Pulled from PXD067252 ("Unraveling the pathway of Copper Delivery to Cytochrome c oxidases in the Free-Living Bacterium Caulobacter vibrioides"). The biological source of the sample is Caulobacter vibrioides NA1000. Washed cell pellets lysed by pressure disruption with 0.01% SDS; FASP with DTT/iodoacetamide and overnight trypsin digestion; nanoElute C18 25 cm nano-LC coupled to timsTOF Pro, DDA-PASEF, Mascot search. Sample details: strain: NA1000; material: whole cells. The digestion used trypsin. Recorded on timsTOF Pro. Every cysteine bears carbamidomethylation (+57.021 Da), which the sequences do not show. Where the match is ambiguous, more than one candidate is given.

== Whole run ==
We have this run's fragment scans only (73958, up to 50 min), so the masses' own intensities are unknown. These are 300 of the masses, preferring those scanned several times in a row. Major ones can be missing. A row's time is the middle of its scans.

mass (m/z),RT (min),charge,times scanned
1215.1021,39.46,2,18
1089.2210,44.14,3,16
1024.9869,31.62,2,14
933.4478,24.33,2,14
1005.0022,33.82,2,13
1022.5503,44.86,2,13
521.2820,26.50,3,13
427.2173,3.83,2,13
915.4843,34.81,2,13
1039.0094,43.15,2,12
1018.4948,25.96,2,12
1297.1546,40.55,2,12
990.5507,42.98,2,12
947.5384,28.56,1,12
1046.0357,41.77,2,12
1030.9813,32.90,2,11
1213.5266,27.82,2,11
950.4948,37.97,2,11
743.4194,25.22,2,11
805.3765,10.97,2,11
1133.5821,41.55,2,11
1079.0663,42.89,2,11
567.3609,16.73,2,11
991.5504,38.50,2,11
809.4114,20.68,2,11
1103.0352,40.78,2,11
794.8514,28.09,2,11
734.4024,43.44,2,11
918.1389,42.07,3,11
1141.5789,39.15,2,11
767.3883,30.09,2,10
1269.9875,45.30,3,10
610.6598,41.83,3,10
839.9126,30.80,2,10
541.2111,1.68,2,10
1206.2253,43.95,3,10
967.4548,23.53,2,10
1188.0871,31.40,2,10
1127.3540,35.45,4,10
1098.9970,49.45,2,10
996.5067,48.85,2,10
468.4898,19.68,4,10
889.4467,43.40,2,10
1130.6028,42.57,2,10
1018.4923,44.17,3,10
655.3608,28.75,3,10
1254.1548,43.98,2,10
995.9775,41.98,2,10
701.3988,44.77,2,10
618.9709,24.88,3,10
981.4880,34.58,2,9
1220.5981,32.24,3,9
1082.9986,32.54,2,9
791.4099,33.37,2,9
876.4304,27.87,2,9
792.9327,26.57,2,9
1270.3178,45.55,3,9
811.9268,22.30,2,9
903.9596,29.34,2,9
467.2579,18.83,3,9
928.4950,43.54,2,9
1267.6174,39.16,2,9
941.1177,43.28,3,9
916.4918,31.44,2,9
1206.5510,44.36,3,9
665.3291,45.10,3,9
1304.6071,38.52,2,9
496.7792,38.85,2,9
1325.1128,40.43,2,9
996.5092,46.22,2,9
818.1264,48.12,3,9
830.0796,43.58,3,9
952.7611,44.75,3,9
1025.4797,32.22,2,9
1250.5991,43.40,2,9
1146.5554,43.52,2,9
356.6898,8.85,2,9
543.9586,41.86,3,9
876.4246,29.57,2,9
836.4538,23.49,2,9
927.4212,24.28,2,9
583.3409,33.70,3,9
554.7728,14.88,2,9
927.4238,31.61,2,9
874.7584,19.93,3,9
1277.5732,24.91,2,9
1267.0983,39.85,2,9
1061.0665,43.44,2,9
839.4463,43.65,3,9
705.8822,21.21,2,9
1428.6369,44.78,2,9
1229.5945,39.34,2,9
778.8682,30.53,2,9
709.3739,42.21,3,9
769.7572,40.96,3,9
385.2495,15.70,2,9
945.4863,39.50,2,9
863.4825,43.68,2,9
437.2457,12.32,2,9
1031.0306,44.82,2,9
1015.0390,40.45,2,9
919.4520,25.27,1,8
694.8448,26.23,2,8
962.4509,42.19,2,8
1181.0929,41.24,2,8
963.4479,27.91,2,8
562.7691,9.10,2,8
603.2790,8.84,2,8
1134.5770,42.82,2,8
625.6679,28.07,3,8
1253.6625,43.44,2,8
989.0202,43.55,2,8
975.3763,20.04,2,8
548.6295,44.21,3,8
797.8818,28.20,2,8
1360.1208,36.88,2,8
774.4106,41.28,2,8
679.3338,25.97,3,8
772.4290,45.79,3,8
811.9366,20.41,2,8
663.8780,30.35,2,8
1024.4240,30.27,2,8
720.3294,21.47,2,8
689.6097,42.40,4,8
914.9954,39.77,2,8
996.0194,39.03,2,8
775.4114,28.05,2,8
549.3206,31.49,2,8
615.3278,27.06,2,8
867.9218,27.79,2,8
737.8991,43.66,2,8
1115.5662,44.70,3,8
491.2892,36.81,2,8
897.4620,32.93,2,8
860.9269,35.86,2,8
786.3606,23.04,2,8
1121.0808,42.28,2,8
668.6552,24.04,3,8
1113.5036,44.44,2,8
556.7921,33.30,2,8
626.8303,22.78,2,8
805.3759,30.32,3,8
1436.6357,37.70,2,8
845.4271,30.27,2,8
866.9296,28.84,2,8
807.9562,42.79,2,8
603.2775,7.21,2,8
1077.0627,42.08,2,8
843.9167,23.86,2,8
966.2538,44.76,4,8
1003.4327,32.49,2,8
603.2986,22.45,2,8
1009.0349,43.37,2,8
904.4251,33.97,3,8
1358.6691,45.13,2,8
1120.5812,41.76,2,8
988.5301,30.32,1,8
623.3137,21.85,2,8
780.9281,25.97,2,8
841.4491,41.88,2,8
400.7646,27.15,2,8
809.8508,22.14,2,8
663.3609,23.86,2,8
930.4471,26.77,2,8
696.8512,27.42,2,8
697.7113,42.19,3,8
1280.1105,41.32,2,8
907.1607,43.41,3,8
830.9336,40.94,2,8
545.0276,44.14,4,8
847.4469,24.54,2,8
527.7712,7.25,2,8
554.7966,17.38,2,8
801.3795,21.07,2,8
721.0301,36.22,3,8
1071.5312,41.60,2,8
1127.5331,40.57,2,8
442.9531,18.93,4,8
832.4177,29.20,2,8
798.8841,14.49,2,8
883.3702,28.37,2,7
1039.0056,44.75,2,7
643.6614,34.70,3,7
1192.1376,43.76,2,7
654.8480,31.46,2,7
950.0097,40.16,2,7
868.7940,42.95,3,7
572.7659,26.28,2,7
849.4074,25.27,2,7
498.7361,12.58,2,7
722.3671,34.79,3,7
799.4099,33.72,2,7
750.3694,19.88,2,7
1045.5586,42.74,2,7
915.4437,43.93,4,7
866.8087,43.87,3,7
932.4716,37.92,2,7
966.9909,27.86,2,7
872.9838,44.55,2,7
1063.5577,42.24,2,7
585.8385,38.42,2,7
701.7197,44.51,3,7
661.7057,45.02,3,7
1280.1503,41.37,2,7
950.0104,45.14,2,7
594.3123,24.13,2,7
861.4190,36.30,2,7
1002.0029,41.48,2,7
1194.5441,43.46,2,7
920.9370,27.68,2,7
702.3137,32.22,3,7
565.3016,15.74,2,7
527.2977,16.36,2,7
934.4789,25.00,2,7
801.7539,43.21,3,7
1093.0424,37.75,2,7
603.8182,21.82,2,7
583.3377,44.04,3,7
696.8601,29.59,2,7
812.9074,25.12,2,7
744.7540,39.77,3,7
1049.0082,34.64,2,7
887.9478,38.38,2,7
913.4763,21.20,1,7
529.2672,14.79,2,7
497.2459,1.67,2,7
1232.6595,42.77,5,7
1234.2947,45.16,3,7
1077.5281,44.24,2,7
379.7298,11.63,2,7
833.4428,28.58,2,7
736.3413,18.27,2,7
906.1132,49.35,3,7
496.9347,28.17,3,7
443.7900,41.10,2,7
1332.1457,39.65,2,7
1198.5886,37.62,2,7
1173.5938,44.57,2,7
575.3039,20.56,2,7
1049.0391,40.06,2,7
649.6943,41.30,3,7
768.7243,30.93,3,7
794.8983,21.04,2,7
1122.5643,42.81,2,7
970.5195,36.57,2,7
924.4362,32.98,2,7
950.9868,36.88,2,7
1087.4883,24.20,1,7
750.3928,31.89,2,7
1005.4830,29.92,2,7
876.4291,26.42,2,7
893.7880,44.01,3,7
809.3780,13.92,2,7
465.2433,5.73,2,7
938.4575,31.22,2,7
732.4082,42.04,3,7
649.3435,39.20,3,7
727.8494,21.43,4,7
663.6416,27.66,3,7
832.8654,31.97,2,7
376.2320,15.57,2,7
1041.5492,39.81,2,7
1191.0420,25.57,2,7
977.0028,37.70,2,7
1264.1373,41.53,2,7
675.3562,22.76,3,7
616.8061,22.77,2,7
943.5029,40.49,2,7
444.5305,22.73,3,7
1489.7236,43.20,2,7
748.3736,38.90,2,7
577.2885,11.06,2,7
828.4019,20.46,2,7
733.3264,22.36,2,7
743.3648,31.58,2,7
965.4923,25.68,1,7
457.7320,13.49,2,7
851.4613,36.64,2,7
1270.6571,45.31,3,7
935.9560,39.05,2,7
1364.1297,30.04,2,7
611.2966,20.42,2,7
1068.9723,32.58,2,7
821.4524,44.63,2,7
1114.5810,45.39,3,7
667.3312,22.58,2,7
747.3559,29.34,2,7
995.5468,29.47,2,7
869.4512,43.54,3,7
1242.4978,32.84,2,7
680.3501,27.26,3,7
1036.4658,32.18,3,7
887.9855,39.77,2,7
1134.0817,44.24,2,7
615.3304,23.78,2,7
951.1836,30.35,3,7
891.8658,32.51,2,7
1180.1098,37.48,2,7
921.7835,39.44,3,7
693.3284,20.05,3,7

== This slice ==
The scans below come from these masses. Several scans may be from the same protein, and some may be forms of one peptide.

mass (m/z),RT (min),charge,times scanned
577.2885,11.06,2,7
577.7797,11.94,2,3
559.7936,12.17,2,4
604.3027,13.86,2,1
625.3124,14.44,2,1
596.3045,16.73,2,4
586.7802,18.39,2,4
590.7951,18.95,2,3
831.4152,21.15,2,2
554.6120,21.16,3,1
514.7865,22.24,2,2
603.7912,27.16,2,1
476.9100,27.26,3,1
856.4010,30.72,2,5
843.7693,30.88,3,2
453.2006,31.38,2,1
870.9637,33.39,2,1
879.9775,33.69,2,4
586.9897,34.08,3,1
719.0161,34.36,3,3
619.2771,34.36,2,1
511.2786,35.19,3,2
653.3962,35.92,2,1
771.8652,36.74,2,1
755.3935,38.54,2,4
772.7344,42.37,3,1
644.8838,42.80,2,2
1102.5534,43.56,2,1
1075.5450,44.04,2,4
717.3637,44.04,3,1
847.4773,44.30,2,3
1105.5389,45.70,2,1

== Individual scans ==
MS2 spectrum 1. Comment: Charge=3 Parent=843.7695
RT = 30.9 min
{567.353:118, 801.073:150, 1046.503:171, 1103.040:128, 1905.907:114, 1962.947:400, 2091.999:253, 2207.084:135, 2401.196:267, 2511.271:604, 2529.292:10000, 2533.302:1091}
Fragment annotation: 1905.907 is y19; 1962.947 is y20 +G; 2091.999 is y21 +E; 1046.503 is y21(2+); 1103.040 is y22(2+) +L; 2401.196 is y24 +PV; 801.073 is y24(3+); 567.353 is b5; 2529.292 is prec
Putative IDs:
1) KPVLEGASGSACEGMLSGRPTVVAR | weak

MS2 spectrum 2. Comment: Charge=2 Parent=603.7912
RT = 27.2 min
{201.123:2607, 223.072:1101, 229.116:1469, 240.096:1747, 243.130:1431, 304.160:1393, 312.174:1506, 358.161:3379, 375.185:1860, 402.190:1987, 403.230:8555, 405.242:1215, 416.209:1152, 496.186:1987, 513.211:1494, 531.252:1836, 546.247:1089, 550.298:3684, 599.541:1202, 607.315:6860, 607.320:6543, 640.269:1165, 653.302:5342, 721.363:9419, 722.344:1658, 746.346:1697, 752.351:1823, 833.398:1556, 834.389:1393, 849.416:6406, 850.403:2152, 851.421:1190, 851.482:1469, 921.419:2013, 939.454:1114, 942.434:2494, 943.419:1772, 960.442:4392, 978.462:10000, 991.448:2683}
Fragment annotation: 304.160 is y2 +ER; 403.230 is y3 +V; 550.298 is y4 +F; 607.320 is y5 +G; 721.363 is y6 +N; 849.416 is y7 +Q; 978.462 is y8 +E; 229.116 is b2 +DL; 358.161 is b3 +E; 416.209 is y7-18(2+); 960.442 is y8-18; 201.123 is a2
Putative IDs:
1) DLEQNGFVER | very strong

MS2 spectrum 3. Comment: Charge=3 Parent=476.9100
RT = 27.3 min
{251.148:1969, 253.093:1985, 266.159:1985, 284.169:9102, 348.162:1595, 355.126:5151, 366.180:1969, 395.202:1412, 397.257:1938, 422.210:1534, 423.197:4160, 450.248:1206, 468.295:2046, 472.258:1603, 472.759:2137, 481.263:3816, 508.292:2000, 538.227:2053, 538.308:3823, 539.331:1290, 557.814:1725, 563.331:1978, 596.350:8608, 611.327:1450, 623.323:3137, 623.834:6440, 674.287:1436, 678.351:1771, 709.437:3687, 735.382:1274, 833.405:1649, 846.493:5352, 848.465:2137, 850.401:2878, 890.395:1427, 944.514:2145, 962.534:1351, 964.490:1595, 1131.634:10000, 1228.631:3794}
Fragment annotation: 284.169 is y2 +HK; 397.257 is y3 +I; 468.295 is y4 +A; 539.331 is y5 +A; 596.350 is y6 +G; 709.437 is y7 +L; 846.493 is y8 +H; 481.263 is y9(2+) +D; 1131.634 is y11 +GL; 623.834 is y12(2+) +D; 355.126 is b4; 890.395 is b9; 472.258 is y9-18(2+); 472.759 is y9-17(2+); 557.814 is y11-17(2+); 1228.631 is y12-18; 253.093 is int. DH; 366.180 is int. LDH; 423.197 is int. GLDH
Putative IDs:
1) [Glu->pyro-Glu]-EADGLDHLGAAIHK | moderate

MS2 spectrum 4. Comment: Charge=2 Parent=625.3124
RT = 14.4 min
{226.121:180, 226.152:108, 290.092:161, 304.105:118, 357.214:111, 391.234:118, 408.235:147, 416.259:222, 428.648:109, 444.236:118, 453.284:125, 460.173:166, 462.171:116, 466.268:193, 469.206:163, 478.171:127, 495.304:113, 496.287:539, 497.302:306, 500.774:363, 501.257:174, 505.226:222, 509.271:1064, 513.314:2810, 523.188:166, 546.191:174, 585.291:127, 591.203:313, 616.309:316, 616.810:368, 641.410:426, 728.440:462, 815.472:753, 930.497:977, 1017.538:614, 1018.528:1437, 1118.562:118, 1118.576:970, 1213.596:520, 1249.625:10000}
Fragment annotation: 416.259 is y4; 513.314 is y5 +P; 641.410 is y6 +K; 728.440 is y7 +S; 815.472 is y8 +S; 408.235 is y8(2+); 930.497 is y9 +D; 1017.538 is y10 +S; 509.271 is y10(2+); 1118.576 is y11 +T; 496.287 is y5-17; 591.203 is b6-18; 616.309 is prec-18(2+); 616.810 is prec-17(2+); 1249.625 is prec
Putative IDs:
1) MTSDSSKPLAGR | very strong

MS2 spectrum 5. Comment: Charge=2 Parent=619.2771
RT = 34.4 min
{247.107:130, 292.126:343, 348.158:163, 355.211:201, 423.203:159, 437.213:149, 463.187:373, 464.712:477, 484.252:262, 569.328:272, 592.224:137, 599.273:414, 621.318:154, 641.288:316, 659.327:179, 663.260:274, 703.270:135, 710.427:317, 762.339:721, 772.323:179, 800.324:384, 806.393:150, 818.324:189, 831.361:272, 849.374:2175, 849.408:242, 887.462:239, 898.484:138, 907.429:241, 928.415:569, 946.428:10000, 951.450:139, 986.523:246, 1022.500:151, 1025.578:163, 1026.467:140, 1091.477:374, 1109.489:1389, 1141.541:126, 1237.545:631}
Fragment annotation: 355.211 is y3 +AHK; 484.252 is y4 +E; 599.273 is y5 +D; 762.339 is y6 +Y; 849.374 is y7 +S; 946.428 is y8 +P; 1109.489 is y9 +Y; 292.126 is b3 +GAY; 831.361 is y7-18; 928.415 is y8-18; 464.712 is y8-18(2+); 1091.477 is y9-18; 1237.545 is prec; 348.158 is int. YPS; 592.224 is int. PSYDE; 663.260 is int. PSYDEA
Putative IDs:
1) GAYPSYDEAHK | very strong

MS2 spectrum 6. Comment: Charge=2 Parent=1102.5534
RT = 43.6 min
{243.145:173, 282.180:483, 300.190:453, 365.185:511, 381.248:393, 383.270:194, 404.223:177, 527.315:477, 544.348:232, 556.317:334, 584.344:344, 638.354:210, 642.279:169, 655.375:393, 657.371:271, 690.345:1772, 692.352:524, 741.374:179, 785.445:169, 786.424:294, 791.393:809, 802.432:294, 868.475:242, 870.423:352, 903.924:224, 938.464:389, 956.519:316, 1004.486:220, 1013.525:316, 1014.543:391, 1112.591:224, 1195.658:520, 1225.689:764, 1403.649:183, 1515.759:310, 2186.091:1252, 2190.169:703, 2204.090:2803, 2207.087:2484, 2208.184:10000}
Fragment annotation: 365.185 is y3 +AM[Oxidation]K; 690.345 is y6 +PEV; 791.393 is y7 +T; 938.464 is y8 +F; 300.190 is b3 +VVT; 527.315 is b5 +VQ; 584.344 is b6 +G; 655.375 is b7 +A; 802.432 is b8 +F; 282.180 is b3-18; 381.248 is b4-18; 638.354 is b7-17; 2204.090 is prec
Putative IDs:
1) VVTVQGAFTESFFTPEVAM[Oxidation]K | strong

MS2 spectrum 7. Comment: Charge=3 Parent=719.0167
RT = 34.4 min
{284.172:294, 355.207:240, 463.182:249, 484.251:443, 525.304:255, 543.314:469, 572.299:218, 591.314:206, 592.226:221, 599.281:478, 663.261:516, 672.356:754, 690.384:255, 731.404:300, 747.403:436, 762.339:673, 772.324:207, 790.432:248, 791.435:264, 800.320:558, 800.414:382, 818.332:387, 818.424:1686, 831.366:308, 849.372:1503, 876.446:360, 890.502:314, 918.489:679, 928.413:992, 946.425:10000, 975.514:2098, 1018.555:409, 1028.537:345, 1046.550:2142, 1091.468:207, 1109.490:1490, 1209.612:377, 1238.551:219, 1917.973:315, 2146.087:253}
Against scan 5, the neutral mass is about 917.49 Da heavier. Recurring here: that scan's y3, y4, y5, y6, y7, y8 and y9. Shifted by that mass: scan 5's b3 to 1209.612 (b11 here).
Fragment annotation: 284.172 is y2 +HK; 355.207 is y3 +A; 484.251 is y4 +E; 599.281 is y5 +D; 762.339 is y6 +Y; 849.372 is y7 +S; 946.425 is y8 +P; 1109.490 is y9 +Y; 543.314 is b5; 672.356 is b6 +E; 918.489 is b8 +FV; 975.514 is b9 +G; 1046.550 is b10 +A; 1209.612 is b11 +Y; 831.366 is y7-18; 928.413 is y8-18; 1091.468 is y9-18; 525.304 is b5-18; 1028.537 is b10-18; 890.502 is a8; 1018.555 is a10; 463.182 is int. PSYD; 592.226 is int. PSYDE; 663.261 is int. PSYDEA
Putative IDs:
1) DLSKVEFVGAYPSYDEAHK | very strong

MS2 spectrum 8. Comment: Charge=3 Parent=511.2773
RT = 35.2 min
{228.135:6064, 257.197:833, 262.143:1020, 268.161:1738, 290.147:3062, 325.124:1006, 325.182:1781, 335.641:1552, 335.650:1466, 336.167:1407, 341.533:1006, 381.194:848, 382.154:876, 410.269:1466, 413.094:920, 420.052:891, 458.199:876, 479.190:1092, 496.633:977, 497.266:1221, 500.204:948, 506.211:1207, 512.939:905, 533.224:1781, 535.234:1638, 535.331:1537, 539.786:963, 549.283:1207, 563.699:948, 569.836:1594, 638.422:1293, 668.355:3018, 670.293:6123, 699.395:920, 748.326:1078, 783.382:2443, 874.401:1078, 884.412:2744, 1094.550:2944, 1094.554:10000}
Fragment annotation: 290.147 is y2 +DR; 533.224 is y5 +GAD; 670.293 is y6 +H; 335.650 is y6(2+); 783.382 is y7 +L; 884.412 is y8 +T; 1094.554 is y10 +PI; 668.355 is y13(2+) +AGL; 268.161 is b3 +PVA; 325.182 is b4 +G; 535.331 is b6 +LP; 458.199 is y4-18; 228.135 is int. VAG
Putative IDs:
1) PVAGLPITLHGADDR | very strong

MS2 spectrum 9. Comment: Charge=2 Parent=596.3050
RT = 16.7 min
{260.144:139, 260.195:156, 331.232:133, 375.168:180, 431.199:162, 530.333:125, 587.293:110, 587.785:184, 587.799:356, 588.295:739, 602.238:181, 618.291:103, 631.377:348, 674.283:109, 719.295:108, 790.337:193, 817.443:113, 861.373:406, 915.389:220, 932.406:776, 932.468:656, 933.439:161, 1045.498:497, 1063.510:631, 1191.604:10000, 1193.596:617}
Fragment annotation: 260.195 is y2 +IK; 331.232 is y3 +A; 530.333 is y6 +GAA; 631.377 is y7 +T; 817.443 is y9 +GE; 932.468 is y10 +D; 1063.510 is y11 +M; 260.144 is b2 +KM; 375.168 is b3 +D; 719.295 is b7; 790.337 is b8 +A; 861.373 is b9 +A; 431.199 is b9(2+); 932.406 is b10 +A; 1045.498 is b11 +I; 915.389 is b10-17; 587.293 is prec-18(2+); 587.799 is prec-17(2+); 1191.604 is prec
Putative IDs:
1) KMDGETGAAAIK | very strong

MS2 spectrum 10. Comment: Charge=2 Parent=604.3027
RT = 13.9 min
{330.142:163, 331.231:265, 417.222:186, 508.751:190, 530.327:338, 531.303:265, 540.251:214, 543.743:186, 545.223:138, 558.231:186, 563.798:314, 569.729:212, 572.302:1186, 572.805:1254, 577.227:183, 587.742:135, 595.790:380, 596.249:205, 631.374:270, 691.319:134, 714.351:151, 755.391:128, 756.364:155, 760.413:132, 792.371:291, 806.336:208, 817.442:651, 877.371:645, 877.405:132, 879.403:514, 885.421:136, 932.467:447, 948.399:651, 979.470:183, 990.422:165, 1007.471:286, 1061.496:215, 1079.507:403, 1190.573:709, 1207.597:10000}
Against scan 9, this peptide measures about 16.00 Da heavier. The peaks in common include that scan's y3, y6, y7, y9 and y10. Moved by the same mass: scan 9's b8 to 806.336, b9 to 877.371, b10 to 948.399, b11 to 1061.496, y11 to 1079.507.
Fragment annotation: 331.231 is y3 +AIK; 530.327 is y6 +GAA; 631.374 is y7 +T; 760.413 is y8 +E; 817.442 is y9 +G; 932.467 is y10 +D; 1079.507 is y11 +M[Oxidation]; 540.251 is y11(2+); 577.227 is b5; 806.336 is b8 +TGA; 877.371 is b9 +A; 948.399 is b10 +A; 1061.496 is b11 +I; 572.302 is prec-64(2+); 595.790 is prec-17(2+); 1207.597 is prec; 572.805 is prec-64(2+) M+1
Putative IDs:
1) KM[Oxidation]DGETGAAAIK | very strong

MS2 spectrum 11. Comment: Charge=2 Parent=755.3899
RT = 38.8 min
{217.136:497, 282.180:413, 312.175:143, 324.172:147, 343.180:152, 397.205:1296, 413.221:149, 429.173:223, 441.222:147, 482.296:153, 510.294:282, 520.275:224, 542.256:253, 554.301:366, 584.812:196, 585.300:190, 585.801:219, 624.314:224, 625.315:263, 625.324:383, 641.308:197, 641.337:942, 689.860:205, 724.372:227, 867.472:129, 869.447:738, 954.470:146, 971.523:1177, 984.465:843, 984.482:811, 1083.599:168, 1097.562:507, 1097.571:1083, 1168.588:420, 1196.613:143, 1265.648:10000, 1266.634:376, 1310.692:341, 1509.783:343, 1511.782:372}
Fragment annotation: 312.175 is y2 +HR; 441.222 is y3 +E; 554.301 is y4 +L; 984.482 is y8; 1097.562 is y9 +L; 1168.588 is y10 +A; 584.812 is y10(2+); 1265.648 is y11 +P; 689.860 is y12(2+) +I; 413.221 is b4; 641.337 is b6 +LD; 869.447 is b8 +ID; 624.314 is y5-17; 324.172 is b3-18; 217.136 is a2; 1509.783 is prec; 282.180 is int. IPA; 397.205 is int. PALD; 510.294 is int. PALDI; 625.324 is int. PALDID
Putative IDs:
1) MIPALDIDSLEHR | very strong

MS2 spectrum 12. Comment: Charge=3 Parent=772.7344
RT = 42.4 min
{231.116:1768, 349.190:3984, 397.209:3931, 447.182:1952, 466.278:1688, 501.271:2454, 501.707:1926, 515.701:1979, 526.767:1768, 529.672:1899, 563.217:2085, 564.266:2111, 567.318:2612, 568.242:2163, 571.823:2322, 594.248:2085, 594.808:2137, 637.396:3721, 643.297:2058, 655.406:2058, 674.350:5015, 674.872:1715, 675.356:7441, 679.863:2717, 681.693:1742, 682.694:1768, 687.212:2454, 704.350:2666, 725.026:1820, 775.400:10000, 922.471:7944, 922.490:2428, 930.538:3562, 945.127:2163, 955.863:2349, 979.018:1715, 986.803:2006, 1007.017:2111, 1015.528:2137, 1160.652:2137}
Fragment annotation: 349.190 is y3 +AMK; 674.350 is y6 +PEV; 775.400 is y7 +T; 922.471 is y8 +F; 655.406 is b6; 930.538 is b9 +GAF; 526.767 is y9-17(2+); 637.396 is b6-18; 571.823 is b11-18(2+); 397.209 is int. PEVA
Putative IDs:
1) KVVTVQGAFTESFFTPEVAMK | strong

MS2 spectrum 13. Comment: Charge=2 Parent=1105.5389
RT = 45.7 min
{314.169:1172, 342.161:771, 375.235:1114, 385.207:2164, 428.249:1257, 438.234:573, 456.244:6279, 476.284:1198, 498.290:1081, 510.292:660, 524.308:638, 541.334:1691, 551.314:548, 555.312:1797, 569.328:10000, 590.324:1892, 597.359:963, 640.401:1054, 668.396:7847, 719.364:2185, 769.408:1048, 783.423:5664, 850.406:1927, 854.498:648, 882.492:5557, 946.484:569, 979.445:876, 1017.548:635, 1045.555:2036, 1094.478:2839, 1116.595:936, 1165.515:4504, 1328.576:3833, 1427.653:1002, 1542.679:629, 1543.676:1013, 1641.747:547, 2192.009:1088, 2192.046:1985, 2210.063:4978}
Fragment annotation: 375.235 is y3 +TVR; 476.284 is y4 +T; 590.324 is y5 +N; 719.364 is y6 +E; 850.406 is y7 +M; 979.445 is y8 +E; 1094.478 is y9 +D; 1165.515 is y10 +A; 1328.576 is y11 +Y; 1427.653 is y12 +V; 1542.679 is y13 +D; 1641.747 is y14 +V; 385.207 is b4; 456.244 is b5 +A; 569.328 is b6 +L; 668.396 is b7 +V; 783.423 is b8 +D; 882.492 is b9 +V; 1045.555 is b10 +Y; 1116.595 is b11 +A; 438.234 is b5-18; 551.314 is b6-18; 428.249 is a5; 541.334 is a6; 640.401 is a7; 854.498 is a9; 2210.063 is prec; 314.169 is int. ALE; 1543.676 is y13 M+1
Putative IDs:
1) AALEALVDVYADEMENTTVR | moderate
2) AALEAIVDVYADEMENTTVR | very weak
I/L variants: identical fragment masses.

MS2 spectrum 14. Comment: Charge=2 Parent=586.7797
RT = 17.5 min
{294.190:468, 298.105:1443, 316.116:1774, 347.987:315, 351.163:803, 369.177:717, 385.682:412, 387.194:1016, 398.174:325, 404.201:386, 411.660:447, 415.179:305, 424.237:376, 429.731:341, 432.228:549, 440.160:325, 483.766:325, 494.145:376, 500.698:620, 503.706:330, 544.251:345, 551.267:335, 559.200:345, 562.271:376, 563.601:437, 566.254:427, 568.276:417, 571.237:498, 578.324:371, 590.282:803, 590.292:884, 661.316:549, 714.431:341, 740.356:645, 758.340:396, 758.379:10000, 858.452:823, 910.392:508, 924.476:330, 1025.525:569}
Fragment annotation: 432.228 is y4; 590.292 is y6 +SA; 661.316 is y7 +A; 758.379 is y8 +P; 316.116 is b3 +EGE; 415.179 is b4 +V; 740.356 is y8-18; 298.105 is b3-18
Putative IDs:
1) EGEVPASAAADR | strong

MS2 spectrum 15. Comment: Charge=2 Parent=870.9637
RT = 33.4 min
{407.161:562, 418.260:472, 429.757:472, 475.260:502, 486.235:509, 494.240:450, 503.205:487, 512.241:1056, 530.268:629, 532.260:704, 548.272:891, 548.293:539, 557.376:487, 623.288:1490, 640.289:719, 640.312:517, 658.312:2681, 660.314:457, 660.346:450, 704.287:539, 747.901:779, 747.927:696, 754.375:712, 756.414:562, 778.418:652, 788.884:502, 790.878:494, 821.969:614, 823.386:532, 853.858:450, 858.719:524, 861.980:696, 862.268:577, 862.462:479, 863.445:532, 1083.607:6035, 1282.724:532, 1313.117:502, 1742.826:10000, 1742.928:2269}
Fragment annotation: 557.376 is y5; 1083.607 is y11; 1282.724 is y13 +AQ; 756.414 is y15(2+) +QT; 658.312 is b6; 747.901 is y15-17(2+); 512.241 is b5-18; 640.312 is b6-18; 862.462 is prec-17(2+)
Putative IDs:
1) TQQTAQPTADAAGLVIR | strong

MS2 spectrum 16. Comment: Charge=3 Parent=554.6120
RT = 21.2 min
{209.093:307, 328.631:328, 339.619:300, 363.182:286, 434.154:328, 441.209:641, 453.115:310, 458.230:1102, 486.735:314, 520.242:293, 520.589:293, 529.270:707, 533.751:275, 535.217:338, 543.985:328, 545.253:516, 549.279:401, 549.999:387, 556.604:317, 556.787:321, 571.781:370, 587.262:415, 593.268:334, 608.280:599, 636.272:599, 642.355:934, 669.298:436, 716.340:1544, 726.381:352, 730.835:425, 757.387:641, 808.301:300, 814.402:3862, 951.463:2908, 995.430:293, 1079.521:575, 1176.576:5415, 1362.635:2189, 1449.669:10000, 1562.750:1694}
Fragment annotation: 458.230 is y4; 529.270 is y5 +A; 642.355 is y6 +L; 757.387 is y7 +D; 814.402 is y8 +G; 951.463 is y9 +H; 1079.521 is y10 +Q; 1176.576 is y11 +P; 1362.635 is y13 +GE; 1449.669 is y14 +S; 1562.750 is y15 +I; 441.209 is y4-17
Putative IDs:
1) VISGEPQHGDLAPADR | very strong

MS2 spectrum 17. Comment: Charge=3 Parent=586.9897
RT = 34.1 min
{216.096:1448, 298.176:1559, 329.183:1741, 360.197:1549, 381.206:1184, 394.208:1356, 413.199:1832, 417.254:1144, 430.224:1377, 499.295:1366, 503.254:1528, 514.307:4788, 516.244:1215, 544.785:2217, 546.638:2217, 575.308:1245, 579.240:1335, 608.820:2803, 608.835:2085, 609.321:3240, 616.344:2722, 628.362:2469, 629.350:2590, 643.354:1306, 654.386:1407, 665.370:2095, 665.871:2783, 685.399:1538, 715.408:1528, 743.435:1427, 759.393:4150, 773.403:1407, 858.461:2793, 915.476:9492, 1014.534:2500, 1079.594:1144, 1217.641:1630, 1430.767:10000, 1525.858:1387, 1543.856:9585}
Fragment annotation: 417.254 is y3 +NKR; 514.307 is y4 +P; 628.362 is y5 +N; 759.393 is y6 +M; 858.461 is y7 +V; 915.476 is y8 +G; 1014.534 is y9 +V; 608.820 is y11(2+) +TT; 665.370 is y12(2+) +L; 1430.767 is y13 +T; 1543.856 is y14 +L; 216.096 is b2 +SQ; 329.183 is b3 +L; 430.224 is b4 +T; 1525.858 is y14-18; 413.199 is b4-17; 609.321 is y11(2+) M+1; 665.871 is y12(2+) M+1
Putative IDs:
1) SQLTLTTVGVMNPNKR | moderate
2) SQLTITTVGVMNPNKR | very weak
I/L variants: identical fragment masses.

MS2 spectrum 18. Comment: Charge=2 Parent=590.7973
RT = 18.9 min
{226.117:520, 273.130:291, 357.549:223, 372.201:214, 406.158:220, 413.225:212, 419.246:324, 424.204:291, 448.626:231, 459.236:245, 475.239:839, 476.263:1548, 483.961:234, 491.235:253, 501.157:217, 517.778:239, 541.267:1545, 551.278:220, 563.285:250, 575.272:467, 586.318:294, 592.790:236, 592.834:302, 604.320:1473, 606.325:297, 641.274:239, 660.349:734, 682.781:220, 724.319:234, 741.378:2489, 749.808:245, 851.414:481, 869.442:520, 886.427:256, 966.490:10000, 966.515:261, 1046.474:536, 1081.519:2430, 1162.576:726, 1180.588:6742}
Fragment annotation: 419.246 is y3 +PFR; 476.263 is y4 +G; 604.320 is y5 +Q; 741.378 is y6 +H; 869.442 is y7 +Q; 966.490 is y8 +P; 1081.519 is y9 +D; 541.267 is y9(2+); 459.236 is y4-17; 475.239 is y8-17(2+); 1180.588 is prec; 491.235 is int. PQHQ
Putative IDs:
1) VDPQHQGPFR | very strong

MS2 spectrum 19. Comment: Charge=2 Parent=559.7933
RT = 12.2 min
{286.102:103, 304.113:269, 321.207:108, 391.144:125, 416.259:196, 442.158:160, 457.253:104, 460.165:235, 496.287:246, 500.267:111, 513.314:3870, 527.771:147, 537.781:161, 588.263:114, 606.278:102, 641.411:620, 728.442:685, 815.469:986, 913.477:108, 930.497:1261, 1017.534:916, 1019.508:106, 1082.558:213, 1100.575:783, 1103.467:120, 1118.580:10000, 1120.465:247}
Relative to scan 4, the neutral mass is about 131.04 Da lighter. The peaks in common include that scan's y4, y5, y6, y7, y8, y9 and y10.
Fragment annotation: 416.259 is y4; 513.314 is y5 +P; 641.411 is y6 +K; 321.207 is y6(2+); 728.442 is y7 +S; 815.469 is y8 +S; 930.497 is y9 +D; 1017.534 is y10 +S; 304.113 is b3 +TSD; 391.144 is b4 +S; 606.278 is b6 +SK; 496.287 is y5-17; 913.477 is y9-17; 500.267 is y10-18(2+); 286.102 is b3-18; 460.165 is b5-18; 588.263 is b6-18; 1118.580 is prec
Putative IDs:
1) TSDSSKPLAGR | very strong

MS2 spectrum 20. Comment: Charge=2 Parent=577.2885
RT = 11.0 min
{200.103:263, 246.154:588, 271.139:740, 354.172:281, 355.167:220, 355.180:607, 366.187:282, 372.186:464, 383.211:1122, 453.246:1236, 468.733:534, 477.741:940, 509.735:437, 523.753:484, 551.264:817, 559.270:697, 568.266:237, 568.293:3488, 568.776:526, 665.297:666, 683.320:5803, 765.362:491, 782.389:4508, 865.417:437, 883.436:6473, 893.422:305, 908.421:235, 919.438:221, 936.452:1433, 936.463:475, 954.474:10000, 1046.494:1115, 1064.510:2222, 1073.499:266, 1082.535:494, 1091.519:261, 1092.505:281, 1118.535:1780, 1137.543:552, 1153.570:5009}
Fragment annotation: 246.154 is y2 +AR; 383.211 is y3 +H; 568.293 is y5 +NA; 683.320 is y6 +D; 782.389 is y7 +V; 883.436 is y8 +T; 954.474 is y9 +A; 477.741 is y9(2+); 1082.535 is y10 +Q; 200.103 is b2 +AQ; 271.139 is b3 +A; 372.186 is b4 +T; 908.421 is b9; 366.187 is y3-17; 551.264 is y5-17; 765.362 is y7-17; 865.417 is y8-18; 936.463 is y9-18; 468.733 is y9-18(2+); 1064.510 is y10-18; 354.172 is b4-18; 453.246 is b5-18; 568.266 is b6-18; 568.776 is prec-17(2+); 1153.570 is prec
Putative IDs:
1) AQATVDNAHAR | very strong

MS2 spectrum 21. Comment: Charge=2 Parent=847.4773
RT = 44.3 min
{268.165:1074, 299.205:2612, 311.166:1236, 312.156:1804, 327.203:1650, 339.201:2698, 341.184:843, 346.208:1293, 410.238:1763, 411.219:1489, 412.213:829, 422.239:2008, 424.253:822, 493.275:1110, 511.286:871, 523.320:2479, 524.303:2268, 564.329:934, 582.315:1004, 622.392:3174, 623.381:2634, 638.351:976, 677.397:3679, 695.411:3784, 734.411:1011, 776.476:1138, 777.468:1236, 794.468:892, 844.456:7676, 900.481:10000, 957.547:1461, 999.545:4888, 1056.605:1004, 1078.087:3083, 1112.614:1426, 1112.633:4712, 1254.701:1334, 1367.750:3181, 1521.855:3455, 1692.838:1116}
Fragment annotation: 900.481 is y8; 999.545 is y9 +V; 1112.633 is y10 +L; 1254.701 is y12 +AA; 677.397 is y13(2+) +V; 1521.855 is y15 +PA; 341.184 is b4; 511.286 is b6 +VA; 582.315 is b7 +A; 695.411 is b8 +L; 794.468 is b9 +V; 422.239 is b5-18; 493.275 is b6-18; 776.476 is b9-18; 268.165 is int. PAV; 312.156 is int. VPD; 339.201 is int. APAV; 410.238 is int. PAVAA; 523.320 is int. PAVAAL
Putative IDs:
1) TAPAVAALVPDLETAVR | strong
Apparently also in the isolation window: GVAVPDVVIPMSPLTAK (2+, m/z 847.48): 327.203 is b4; 424.253 is b5; 638.351 is b7; 844.456 is y8; 957.547 is y9; 1056.605 is y10; 1367.750 is y13

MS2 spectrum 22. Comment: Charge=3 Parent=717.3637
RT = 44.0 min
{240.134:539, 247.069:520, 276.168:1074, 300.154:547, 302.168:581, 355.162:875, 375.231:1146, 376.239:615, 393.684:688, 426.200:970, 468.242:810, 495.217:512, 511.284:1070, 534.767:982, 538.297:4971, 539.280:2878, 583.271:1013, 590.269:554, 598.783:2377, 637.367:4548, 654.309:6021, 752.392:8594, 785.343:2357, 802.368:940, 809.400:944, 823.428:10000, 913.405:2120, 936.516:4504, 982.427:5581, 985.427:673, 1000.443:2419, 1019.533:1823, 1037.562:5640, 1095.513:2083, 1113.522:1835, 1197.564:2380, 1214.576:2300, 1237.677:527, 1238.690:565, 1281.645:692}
Fragment annotation: 276.168 is y2 +TR; 375.231 is y3 +V; 538.297 is y4 +Y; 637.367 is y5 +V; 752.392 is y6 +D; 823.428 is y7 +A; 936.516 is y8 +L; 1037.562 is y9 +T; 1237.677 is y11 +SL; 240.134 is b3 +APA; 355.162 is b4 +D; 426.200 is b5 +A; 539.280 is b6 +I; 654.309 is b7 +D; 785.343 is b8 +M; 913.405 is b9 +Q; 1000.443 is b10 +S; 1113.522 is b11 +L; 1214.576 is b12 +T; 982.427 is b10-18; 1095.513 is b11-18; 511.284 is a6; 300.154 is int. DAI; 302.168 is int. SLT; 468.242 is int. PADAI; 583.271 is int. PADAID; 1238.690 is y11 M+1
Putative IDs:
1) APADAIDMQSLTLADVYVTR | very strong

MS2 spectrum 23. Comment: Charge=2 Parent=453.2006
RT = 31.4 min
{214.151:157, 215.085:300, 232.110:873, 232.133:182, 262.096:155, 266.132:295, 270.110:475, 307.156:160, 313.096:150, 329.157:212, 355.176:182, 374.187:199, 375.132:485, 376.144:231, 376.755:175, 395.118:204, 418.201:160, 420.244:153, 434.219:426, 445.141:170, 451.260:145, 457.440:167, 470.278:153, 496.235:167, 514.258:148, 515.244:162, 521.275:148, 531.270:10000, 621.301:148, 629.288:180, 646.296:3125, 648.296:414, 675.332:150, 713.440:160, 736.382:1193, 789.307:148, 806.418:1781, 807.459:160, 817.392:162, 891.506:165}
Fragment annotation: 434.219 is y4; 531.270 is y5 +P; 646.296 is y6 +D; 375.132 is b3 +CVD; 232.110 is a2; 270.110 is int. DPG
Putative IDs:
1) CVDPGAMR | weak

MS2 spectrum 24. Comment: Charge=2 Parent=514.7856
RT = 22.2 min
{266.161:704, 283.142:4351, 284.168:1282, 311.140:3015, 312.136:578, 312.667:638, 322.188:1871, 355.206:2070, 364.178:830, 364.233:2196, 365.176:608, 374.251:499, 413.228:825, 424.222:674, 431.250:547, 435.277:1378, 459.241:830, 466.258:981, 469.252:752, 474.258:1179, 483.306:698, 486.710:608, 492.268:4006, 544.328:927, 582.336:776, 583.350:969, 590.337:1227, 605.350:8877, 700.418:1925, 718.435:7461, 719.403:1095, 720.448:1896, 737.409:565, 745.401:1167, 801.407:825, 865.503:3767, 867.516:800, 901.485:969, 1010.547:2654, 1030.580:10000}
Fragment annotation: 284.168 is y2 +HK; 355.206 is y3 +A; 492.268 is y4 +H; 605.350 is y5 +I; 718.435 is y6 +I; 865.503 is y7 +F; 311.140 is b2 +YF; 424.222 is b3 +I; 745.401 is b6 +IHA; 266.161 is y2-18; 474.258 is y4-18; 283.142 is a2; 322.188 is int. IHA; 364.233 is int. IIH
Putative IDs:
1) YFIIHAHK | very strong

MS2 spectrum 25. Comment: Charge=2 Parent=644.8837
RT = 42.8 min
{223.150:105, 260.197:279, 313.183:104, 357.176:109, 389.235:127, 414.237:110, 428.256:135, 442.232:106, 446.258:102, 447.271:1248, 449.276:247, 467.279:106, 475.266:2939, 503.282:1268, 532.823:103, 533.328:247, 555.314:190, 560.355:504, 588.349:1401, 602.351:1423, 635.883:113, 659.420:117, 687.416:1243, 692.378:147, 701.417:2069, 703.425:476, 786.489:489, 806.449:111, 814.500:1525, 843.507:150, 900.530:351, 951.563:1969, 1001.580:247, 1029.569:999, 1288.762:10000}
Fragment annotation: 260.197 is y2 +LK; 389.235 is y3 +E; 446.258 is y4 +G; 503.282 is y5 +G; 602.351 is y6 +V; 701.417 is y7 +V; 814.500 is y8 +I; 951.563 is y9 +H; 532.823 is y10(2+) +L; 475.266 is b4; 588.349 is b5 +I; 687.416 is b6 +V; 786.489 is b7 +V; 843.507 is b8 +G; 900.530 is b9 +G; 1029.569 is b10 +E; 428.256 is y4-18; 467.279 is y9-18(2+); 447.271 is a4; 560.355 is a5; 659.420 is a6; 1001.580 is a10; 635.883 is prec-18(2+); 1288.762 is prec; 357.176 is int. GGEL
Putative IDs:
1) [Gln->pyro-Glu]-QLLHIVVGGELK | very strong

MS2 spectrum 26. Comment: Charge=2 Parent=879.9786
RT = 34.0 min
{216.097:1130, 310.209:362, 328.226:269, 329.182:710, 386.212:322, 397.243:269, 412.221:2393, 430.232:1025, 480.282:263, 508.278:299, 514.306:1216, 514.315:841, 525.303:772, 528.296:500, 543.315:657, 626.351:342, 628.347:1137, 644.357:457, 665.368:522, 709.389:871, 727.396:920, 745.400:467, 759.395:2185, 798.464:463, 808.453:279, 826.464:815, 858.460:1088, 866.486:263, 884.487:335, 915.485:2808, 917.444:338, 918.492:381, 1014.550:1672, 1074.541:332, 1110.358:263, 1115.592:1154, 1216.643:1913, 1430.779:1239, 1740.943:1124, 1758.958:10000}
Fragment annotation: 514.306 is y4; 628.347 is y5 +N; 759.395 is y6 +M; 858.460 is y7 +V; 915.485 is y8 +G; 1014.550 is y9 +V; 1115.592 is y10 +T; 1216.643 is y11 +T; 665.368 is y12(2+) +L; 1430.779 is y13 +T; 216.097 is b2 +SQ; 329.182 is b3 +L; 430.232 is b4 +T; 543.315 is b5 +L; 644.357 is b6 +T; 745.400 is b7 +T; 412.221 is b4-18; 525.303 is b5-18; 626.351 is b6-18; 727.396 is b7-18; 826.464 is b8-18; 884.487 is b9-17; 1758.958 is prec
Putative IDs:
1) SQLTLTTVGVMNPNKR | moderate
2) SQLTITTVGVMNPNKR | very weak
I/L variants: identical fragment masses.

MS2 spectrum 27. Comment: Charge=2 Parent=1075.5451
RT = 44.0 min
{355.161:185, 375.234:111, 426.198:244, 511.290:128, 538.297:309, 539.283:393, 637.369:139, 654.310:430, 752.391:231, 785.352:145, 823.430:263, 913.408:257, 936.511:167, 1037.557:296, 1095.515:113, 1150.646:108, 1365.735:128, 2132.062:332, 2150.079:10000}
The same neutral mass as scan 22, in a different charge state and at about the same time. Recurring here: that scan's b9, y3, y4, y5, y6, y7, y8 and y9.
Fragment annotation: 375.234 is y3 +VTR; 538.297 is y4 +Y; 637.369 is y5 +V; 752.391 is y6 +D; 823.430 is y7 +A; 936.511 is y8 +L; 1037.557 is y9 +T; 1150.646 is y10 +L; 1365.735 is y12 +QS; 355.161 is b4; 426.198 is b5 +A; 539.283 is b6 +I; 654.310 is b7 +D; 785.352 is b8 +M; 913.408 is b9 +Q; 1095.515 is b11-18; 511.290 is a6; 2150.079 is prec
Putative IDs:
1) APADAIDMQSLTLADVYVTR | very strong

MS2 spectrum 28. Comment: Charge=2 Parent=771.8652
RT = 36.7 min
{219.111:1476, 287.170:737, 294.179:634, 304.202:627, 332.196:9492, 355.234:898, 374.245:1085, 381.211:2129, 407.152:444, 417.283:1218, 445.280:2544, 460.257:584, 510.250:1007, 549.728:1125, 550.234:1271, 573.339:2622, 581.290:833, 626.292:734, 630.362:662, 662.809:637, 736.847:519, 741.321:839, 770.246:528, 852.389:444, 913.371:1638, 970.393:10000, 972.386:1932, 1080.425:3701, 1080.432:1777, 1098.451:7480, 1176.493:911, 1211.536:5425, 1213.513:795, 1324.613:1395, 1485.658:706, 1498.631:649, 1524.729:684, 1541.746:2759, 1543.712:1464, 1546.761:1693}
Fragment annotation: 294.179 is y2 +FK; 381.211 is y3 +S; 510.250 is y4 +E; 581.290 is y5 +A; 741.321 is y6 +C; 913.371 is y8 +GD; 970.393 is y9 +G; 1098.451 is y10 +Q; 549.728 is y10(2+); 1211.536 is y11 +L; 1324.613 is y12 +L; 662.809 is y12(2+); 219.111 is b2 +AF; 332.196 is b3 +L; 445.280 is b4 +L; 573.339 is b5 +Q; 630.362 is b6 +G; 1080.432 is y10-18; 304.202 is a3; 417.283 is a4; 355.234 is int. LLQ; 374.245 is int. FLL; 550.234 is y10(2+) M+1
Putative IDs:
1) AFLLQGGDCAESFK | very strong

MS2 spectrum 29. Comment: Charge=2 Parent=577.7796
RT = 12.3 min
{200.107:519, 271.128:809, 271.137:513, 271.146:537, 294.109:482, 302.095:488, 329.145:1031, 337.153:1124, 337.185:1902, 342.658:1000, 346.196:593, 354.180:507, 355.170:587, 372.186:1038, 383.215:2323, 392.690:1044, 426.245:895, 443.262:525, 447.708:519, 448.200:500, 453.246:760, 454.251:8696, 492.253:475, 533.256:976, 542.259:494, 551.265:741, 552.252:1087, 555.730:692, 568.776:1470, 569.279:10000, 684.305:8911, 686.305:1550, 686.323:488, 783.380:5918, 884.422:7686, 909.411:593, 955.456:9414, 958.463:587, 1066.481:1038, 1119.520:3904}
Relative to scan 20, this peptide measures about 0.98 Da heavier. Recurring here: that scan's b3, b4 and y3. Moved by the same mass: that scan's b9 to 909.411, y5 to 569.279, y6 to 684.305, y7 to 783.380, y8 to 884.422.
Fragment annotation: 383.215 is y3 +HAR; 454.251 is y4 +A; 569.279 is y5 +N[Deamidated]; 684.305 is y6 +D; 342.658 is y6(2+); 783.380 is y7 +V; 884.422 is y8 +T; 955.456 is y9 +A; 542.259 is y10(2+) +Q; 271.137 is b3 +AQA; 372.186 is b4 +T; 909.411 is b9; 552.252 is y5-17; 1066.481 is y10-17; 533.256 is y10-18(2+); 354.180 is b4-18; 453.246 is b5-18; 568.776 is prec-18(2+); 302.095 is int. DN[Deamidated]A
Putative IDs:
1) AQATVDN[Deamidated]AHAR | very strong

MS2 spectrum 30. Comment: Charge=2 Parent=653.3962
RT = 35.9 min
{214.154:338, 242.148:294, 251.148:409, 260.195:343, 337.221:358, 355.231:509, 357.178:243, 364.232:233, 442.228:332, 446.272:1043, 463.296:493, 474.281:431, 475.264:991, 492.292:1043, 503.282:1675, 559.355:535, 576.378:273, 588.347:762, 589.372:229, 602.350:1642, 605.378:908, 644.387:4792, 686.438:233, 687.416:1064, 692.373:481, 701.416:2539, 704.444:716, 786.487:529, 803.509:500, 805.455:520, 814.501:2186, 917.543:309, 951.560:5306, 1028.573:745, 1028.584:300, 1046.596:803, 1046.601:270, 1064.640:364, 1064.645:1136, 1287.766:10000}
Compared with scan 25, the neutral mass is about 17.03 Da heavier. Recurring here: that scan's y2, y5, y6, y7, y8 and y9. Shifted by that mass: that scan's b4 to 492.292, b5 to 605.378, b6 to 704.444, b7 to 803.509, b9 to 917.543.
Fragment annotation: 260.195 is y2 +LK; 503.282 is y5 +GGE; 602.350 is y6 +V; 701.416 is y7 +V; 814.501 is y8 +I; 951.560 is y9 +H; 1064.645 is y10 +L; 589.372 is y11(2+) +L; 242.148 is b2 +QL; 355.231 is b3 +L; 492.292 is b4 +H; 605.378 is b5 +I; 704.444 is b6 +V; 803.509 is b7 +V; 917.543 is b9 +GG; 1046.601 is b10 +E; 337.221 is b3-18; 474.281 is b4-18; 475.264 is b4-17; 588.347 is b5-17; 686.438 is b6-18; 687.416 is b6-17; 786.487 is b7-17; 1028.584 is b10-18; 214.154 is a2; 644.387 is prec-18(2+); 251.148 is int. LH; 357.178 is int. GGEL; 364.232 is int. LLH
Putative IDs:
1) QLLHIVVGGELK | very strong

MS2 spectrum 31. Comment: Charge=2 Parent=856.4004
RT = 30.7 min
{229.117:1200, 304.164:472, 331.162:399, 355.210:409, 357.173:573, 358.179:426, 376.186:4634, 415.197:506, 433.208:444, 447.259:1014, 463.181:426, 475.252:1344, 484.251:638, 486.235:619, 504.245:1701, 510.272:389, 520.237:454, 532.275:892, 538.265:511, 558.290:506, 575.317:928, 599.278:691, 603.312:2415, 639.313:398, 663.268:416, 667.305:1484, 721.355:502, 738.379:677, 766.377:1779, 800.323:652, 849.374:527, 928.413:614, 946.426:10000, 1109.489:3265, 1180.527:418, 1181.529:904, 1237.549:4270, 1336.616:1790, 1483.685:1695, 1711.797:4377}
Against scan 7, this peptide measures about 443.24 Da lighter. Shared peaks include that scan's y3, y4, y5, y7, y8 and y9. Moved by the same mass: scan 7's b6 to 229.117 (b2 here), b8 to 475.252 (b4 here), b9 to 532.275 (b5 here), b10 to 603.312 (b6 here), b11 to 766.377 (b7 here).
Fragment annotation: 355.210 is y3 +AHK; 484.251 is y4 +E; 599.278 is y5 +D; 849.374 is y7 +SY; 946.426 is y8 +P; 1109.489 is y9 +Y; 1180.527 is y10 +A; 1237.549 is y11 +G; 1336.616 is y12 +V; 1483.685 is y13 +F; 229.117 is b2 +VE; 376.186 is b3 +F; 475.252 is b4 +V; 532.275 is b5 +G; 603.312 is b6 +A; 766.377 is b7 +Y; 928.413 is y8-18; 358.179 is b3-18; 447.259 is a4; 575.317 is a6; 738.379 is a7; 1711.797 is prec; 304.164 is int. FVG; 433.208 is int. EFVG; 463.181 is int. PSYD
Putative IDs:
1) VEFVGAYPSYDEAHK | very strong

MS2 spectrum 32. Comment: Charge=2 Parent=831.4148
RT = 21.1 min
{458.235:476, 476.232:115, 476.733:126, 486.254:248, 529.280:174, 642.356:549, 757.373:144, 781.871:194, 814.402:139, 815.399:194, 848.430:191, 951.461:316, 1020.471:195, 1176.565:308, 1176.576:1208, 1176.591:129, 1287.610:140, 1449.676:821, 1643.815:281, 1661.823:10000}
Same neutral mass as scan 16, at another charge and at about the same time. Shared peaks include that scan's y4, y5, y6, y7, y8, y9, y11 and y14.
Fragment annotation: 458.235 is y4; 529.280 is y5 +A; 642.356 is y6 +L; 757.373 is y7 +D; 814.402 is y8 +G; 951.461 is y9 +H; 476.232 is y9(2+); 1176.576 is y11 +PQ; 1449.676 is y14 +SGE; 781.871 is y15(2+) +I; 486.254 is b5; 848.430 is b8 +PQH; 1020.471 is b10 +GD; 1287.610 is y12-18; 1661.823 is prec; 476.733 is y9(2+) M+1
Putative IDs:
1) VISGEPQHGDLAPADR | very strong

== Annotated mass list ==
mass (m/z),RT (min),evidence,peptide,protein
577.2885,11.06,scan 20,AQATVDNAHAR,Inositol monophosphatase (A0A0H3C6H7)
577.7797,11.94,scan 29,AQATVDN[Deamidated]AHAR,Inositol monophosphatase (A0A0H3C6H7)
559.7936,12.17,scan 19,TSDSSKPLAGR,Short chain dehydrogenase (A0A0H3C836)
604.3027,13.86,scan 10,KM[Oxidation]DGETGAAAIK,Uncharacterized protein (A0A0H3C8Q0)
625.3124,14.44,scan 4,MTSDSSKPLAGR,Short chain dehydrogenase (A0A0H3C836)
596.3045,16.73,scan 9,KMDGETGAAAIK,Uncharacterized protein (A0A0H3C8Q0)
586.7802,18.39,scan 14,EGEVPASAAADR,CC_2483
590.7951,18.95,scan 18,VDPQHQGPFR,cleC
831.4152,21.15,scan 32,VISGEPQHGDLAPADR,ruvB
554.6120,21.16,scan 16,VISGEPQHGDLAPADR,ruvB
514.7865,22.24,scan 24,YFIIHAHK,Inositol monophosphatase (A0A0H3C6H7)
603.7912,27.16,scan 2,DLEQNGFVER,MarR-family transcriptional regulator (A0A0H3C8H9)
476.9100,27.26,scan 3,[Glu->pyro-Glu]-EADGLDHLGAAIHK (uncertain),"Short chain dehydrogenase (A0A0H3C836), if the peptide is right"
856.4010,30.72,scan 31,VEFVGAYPSYDEAHK,Inositol monophosphatase (A0A0H3C6H7)
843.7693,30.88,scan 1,KPVLEGASGSACEGMLSGRPTVVAR (uncertain),"GT1 family glyscosyl transferase (A0A0H3C5D1), if the peptide is right"
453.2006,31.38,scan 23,CVDPGAMR (only a guess),"Short chain dehydrogenase (A0A0H3C836), if the peptide is right"
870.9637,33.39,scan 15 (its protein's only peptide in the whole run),TQQTAQPTADAAGLVIR,Phosphoglycerate mutase family (A0A0H3C4V1) (rests on one peptide)
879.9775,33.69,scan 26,SQLTLTTVGVMNPNKR (I or L uncertain),GT1 family glyscosyl transferase (A0A0H3C5D1)
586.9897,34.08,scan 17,SQLTLTTVGVMNPNKR (I or L uncertain),GT1 family glyscosyl transferase (A0A0H3C5D1)
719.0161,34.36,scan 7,DLSKVEFVGAYPSYDEAHK,Inositol monophosphatase (A0A0H3C6H7)
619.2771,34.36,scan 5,GAYPSYDEAHK,Inositol monophosphatase (A0A0H3C6H7)
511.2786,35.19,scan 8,PVAGLPITLHGADDR,"ABC transporter, periplasmic component (A0A0H3C9E9)"
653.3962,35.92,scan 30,QLLHIVVGGELK,Inositol monophosphatase (A0A0H3C6H7)
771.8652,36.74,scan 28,AFLLQGGDCAESFK,Phospho-2-dehydro-3-deoxyheptonate aldolase (A0A0H3CBY3)
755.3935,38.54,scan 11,MIPALDIDSLEHR,CC_2483
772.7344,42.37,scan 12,KVVTVQGAFTESFFTPEVAMK,"ABC transporter, periplasmic component (A0A0H3C9E9)"
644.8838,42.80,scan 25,[Gln->pyro-Glu]-QLLHIVVGGELK,Inositol monophosphatase (A0A0H3C6H7)
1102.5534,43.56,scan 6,VVTVQGAFTESFFTPEVAM[Oxidation]K,"ABC transporter, periplasmic component (A0A0H3C9E9)"
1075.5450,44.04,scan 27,APADAIDMQSLTLADVYVTR,"ABC transporter, periplasmic component (A0A0H3C9E9)"
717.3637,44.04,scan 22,APADAIDMQSLTLADVYVTR,"ABC transporter, periplasmic component (A0A0H3C9E9)"
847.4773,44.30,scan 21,TAPAVAALVPDLETAVR,CC_2483
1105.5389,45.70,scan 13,AALEALVDVYADEMENTTVR (I or L uncertain),Short chain dehydrogenase (A0A0H3C836)

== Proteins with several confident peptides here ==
- Scans 4, 13 and 19: 3 peptides of Short chain dehydrogenase (CCNA_01728, A0A0H3C836). These scans cover residues 1-12 and 167-186 of its 251 residues. Scans 3 and 23 may belong here too.
- Scans 5, 7, 20, 24, 25, 29, 30 and 31: 6 peptides of Inositol monophosphatase (CCNA_00309, A0A0H3C6H7). These scans cover residues 8-19, 28-46 and 52-70 of its 77 residues.
- Scans 6, 8, 12, 22 and 27: 4 peptides of ABC transporter, periplasmic component (CCNA_02275, A0A0H3C9E9). These scans cover residues 41-61, 127-146 and 188-202 of its 261 residues.
- Scans 11, 14 and 21: 3 peptides of Putative GTPase CC_2483 (CC_2483, P37895). These scans cover residues 1-13 and 291-319 of its 326 residues.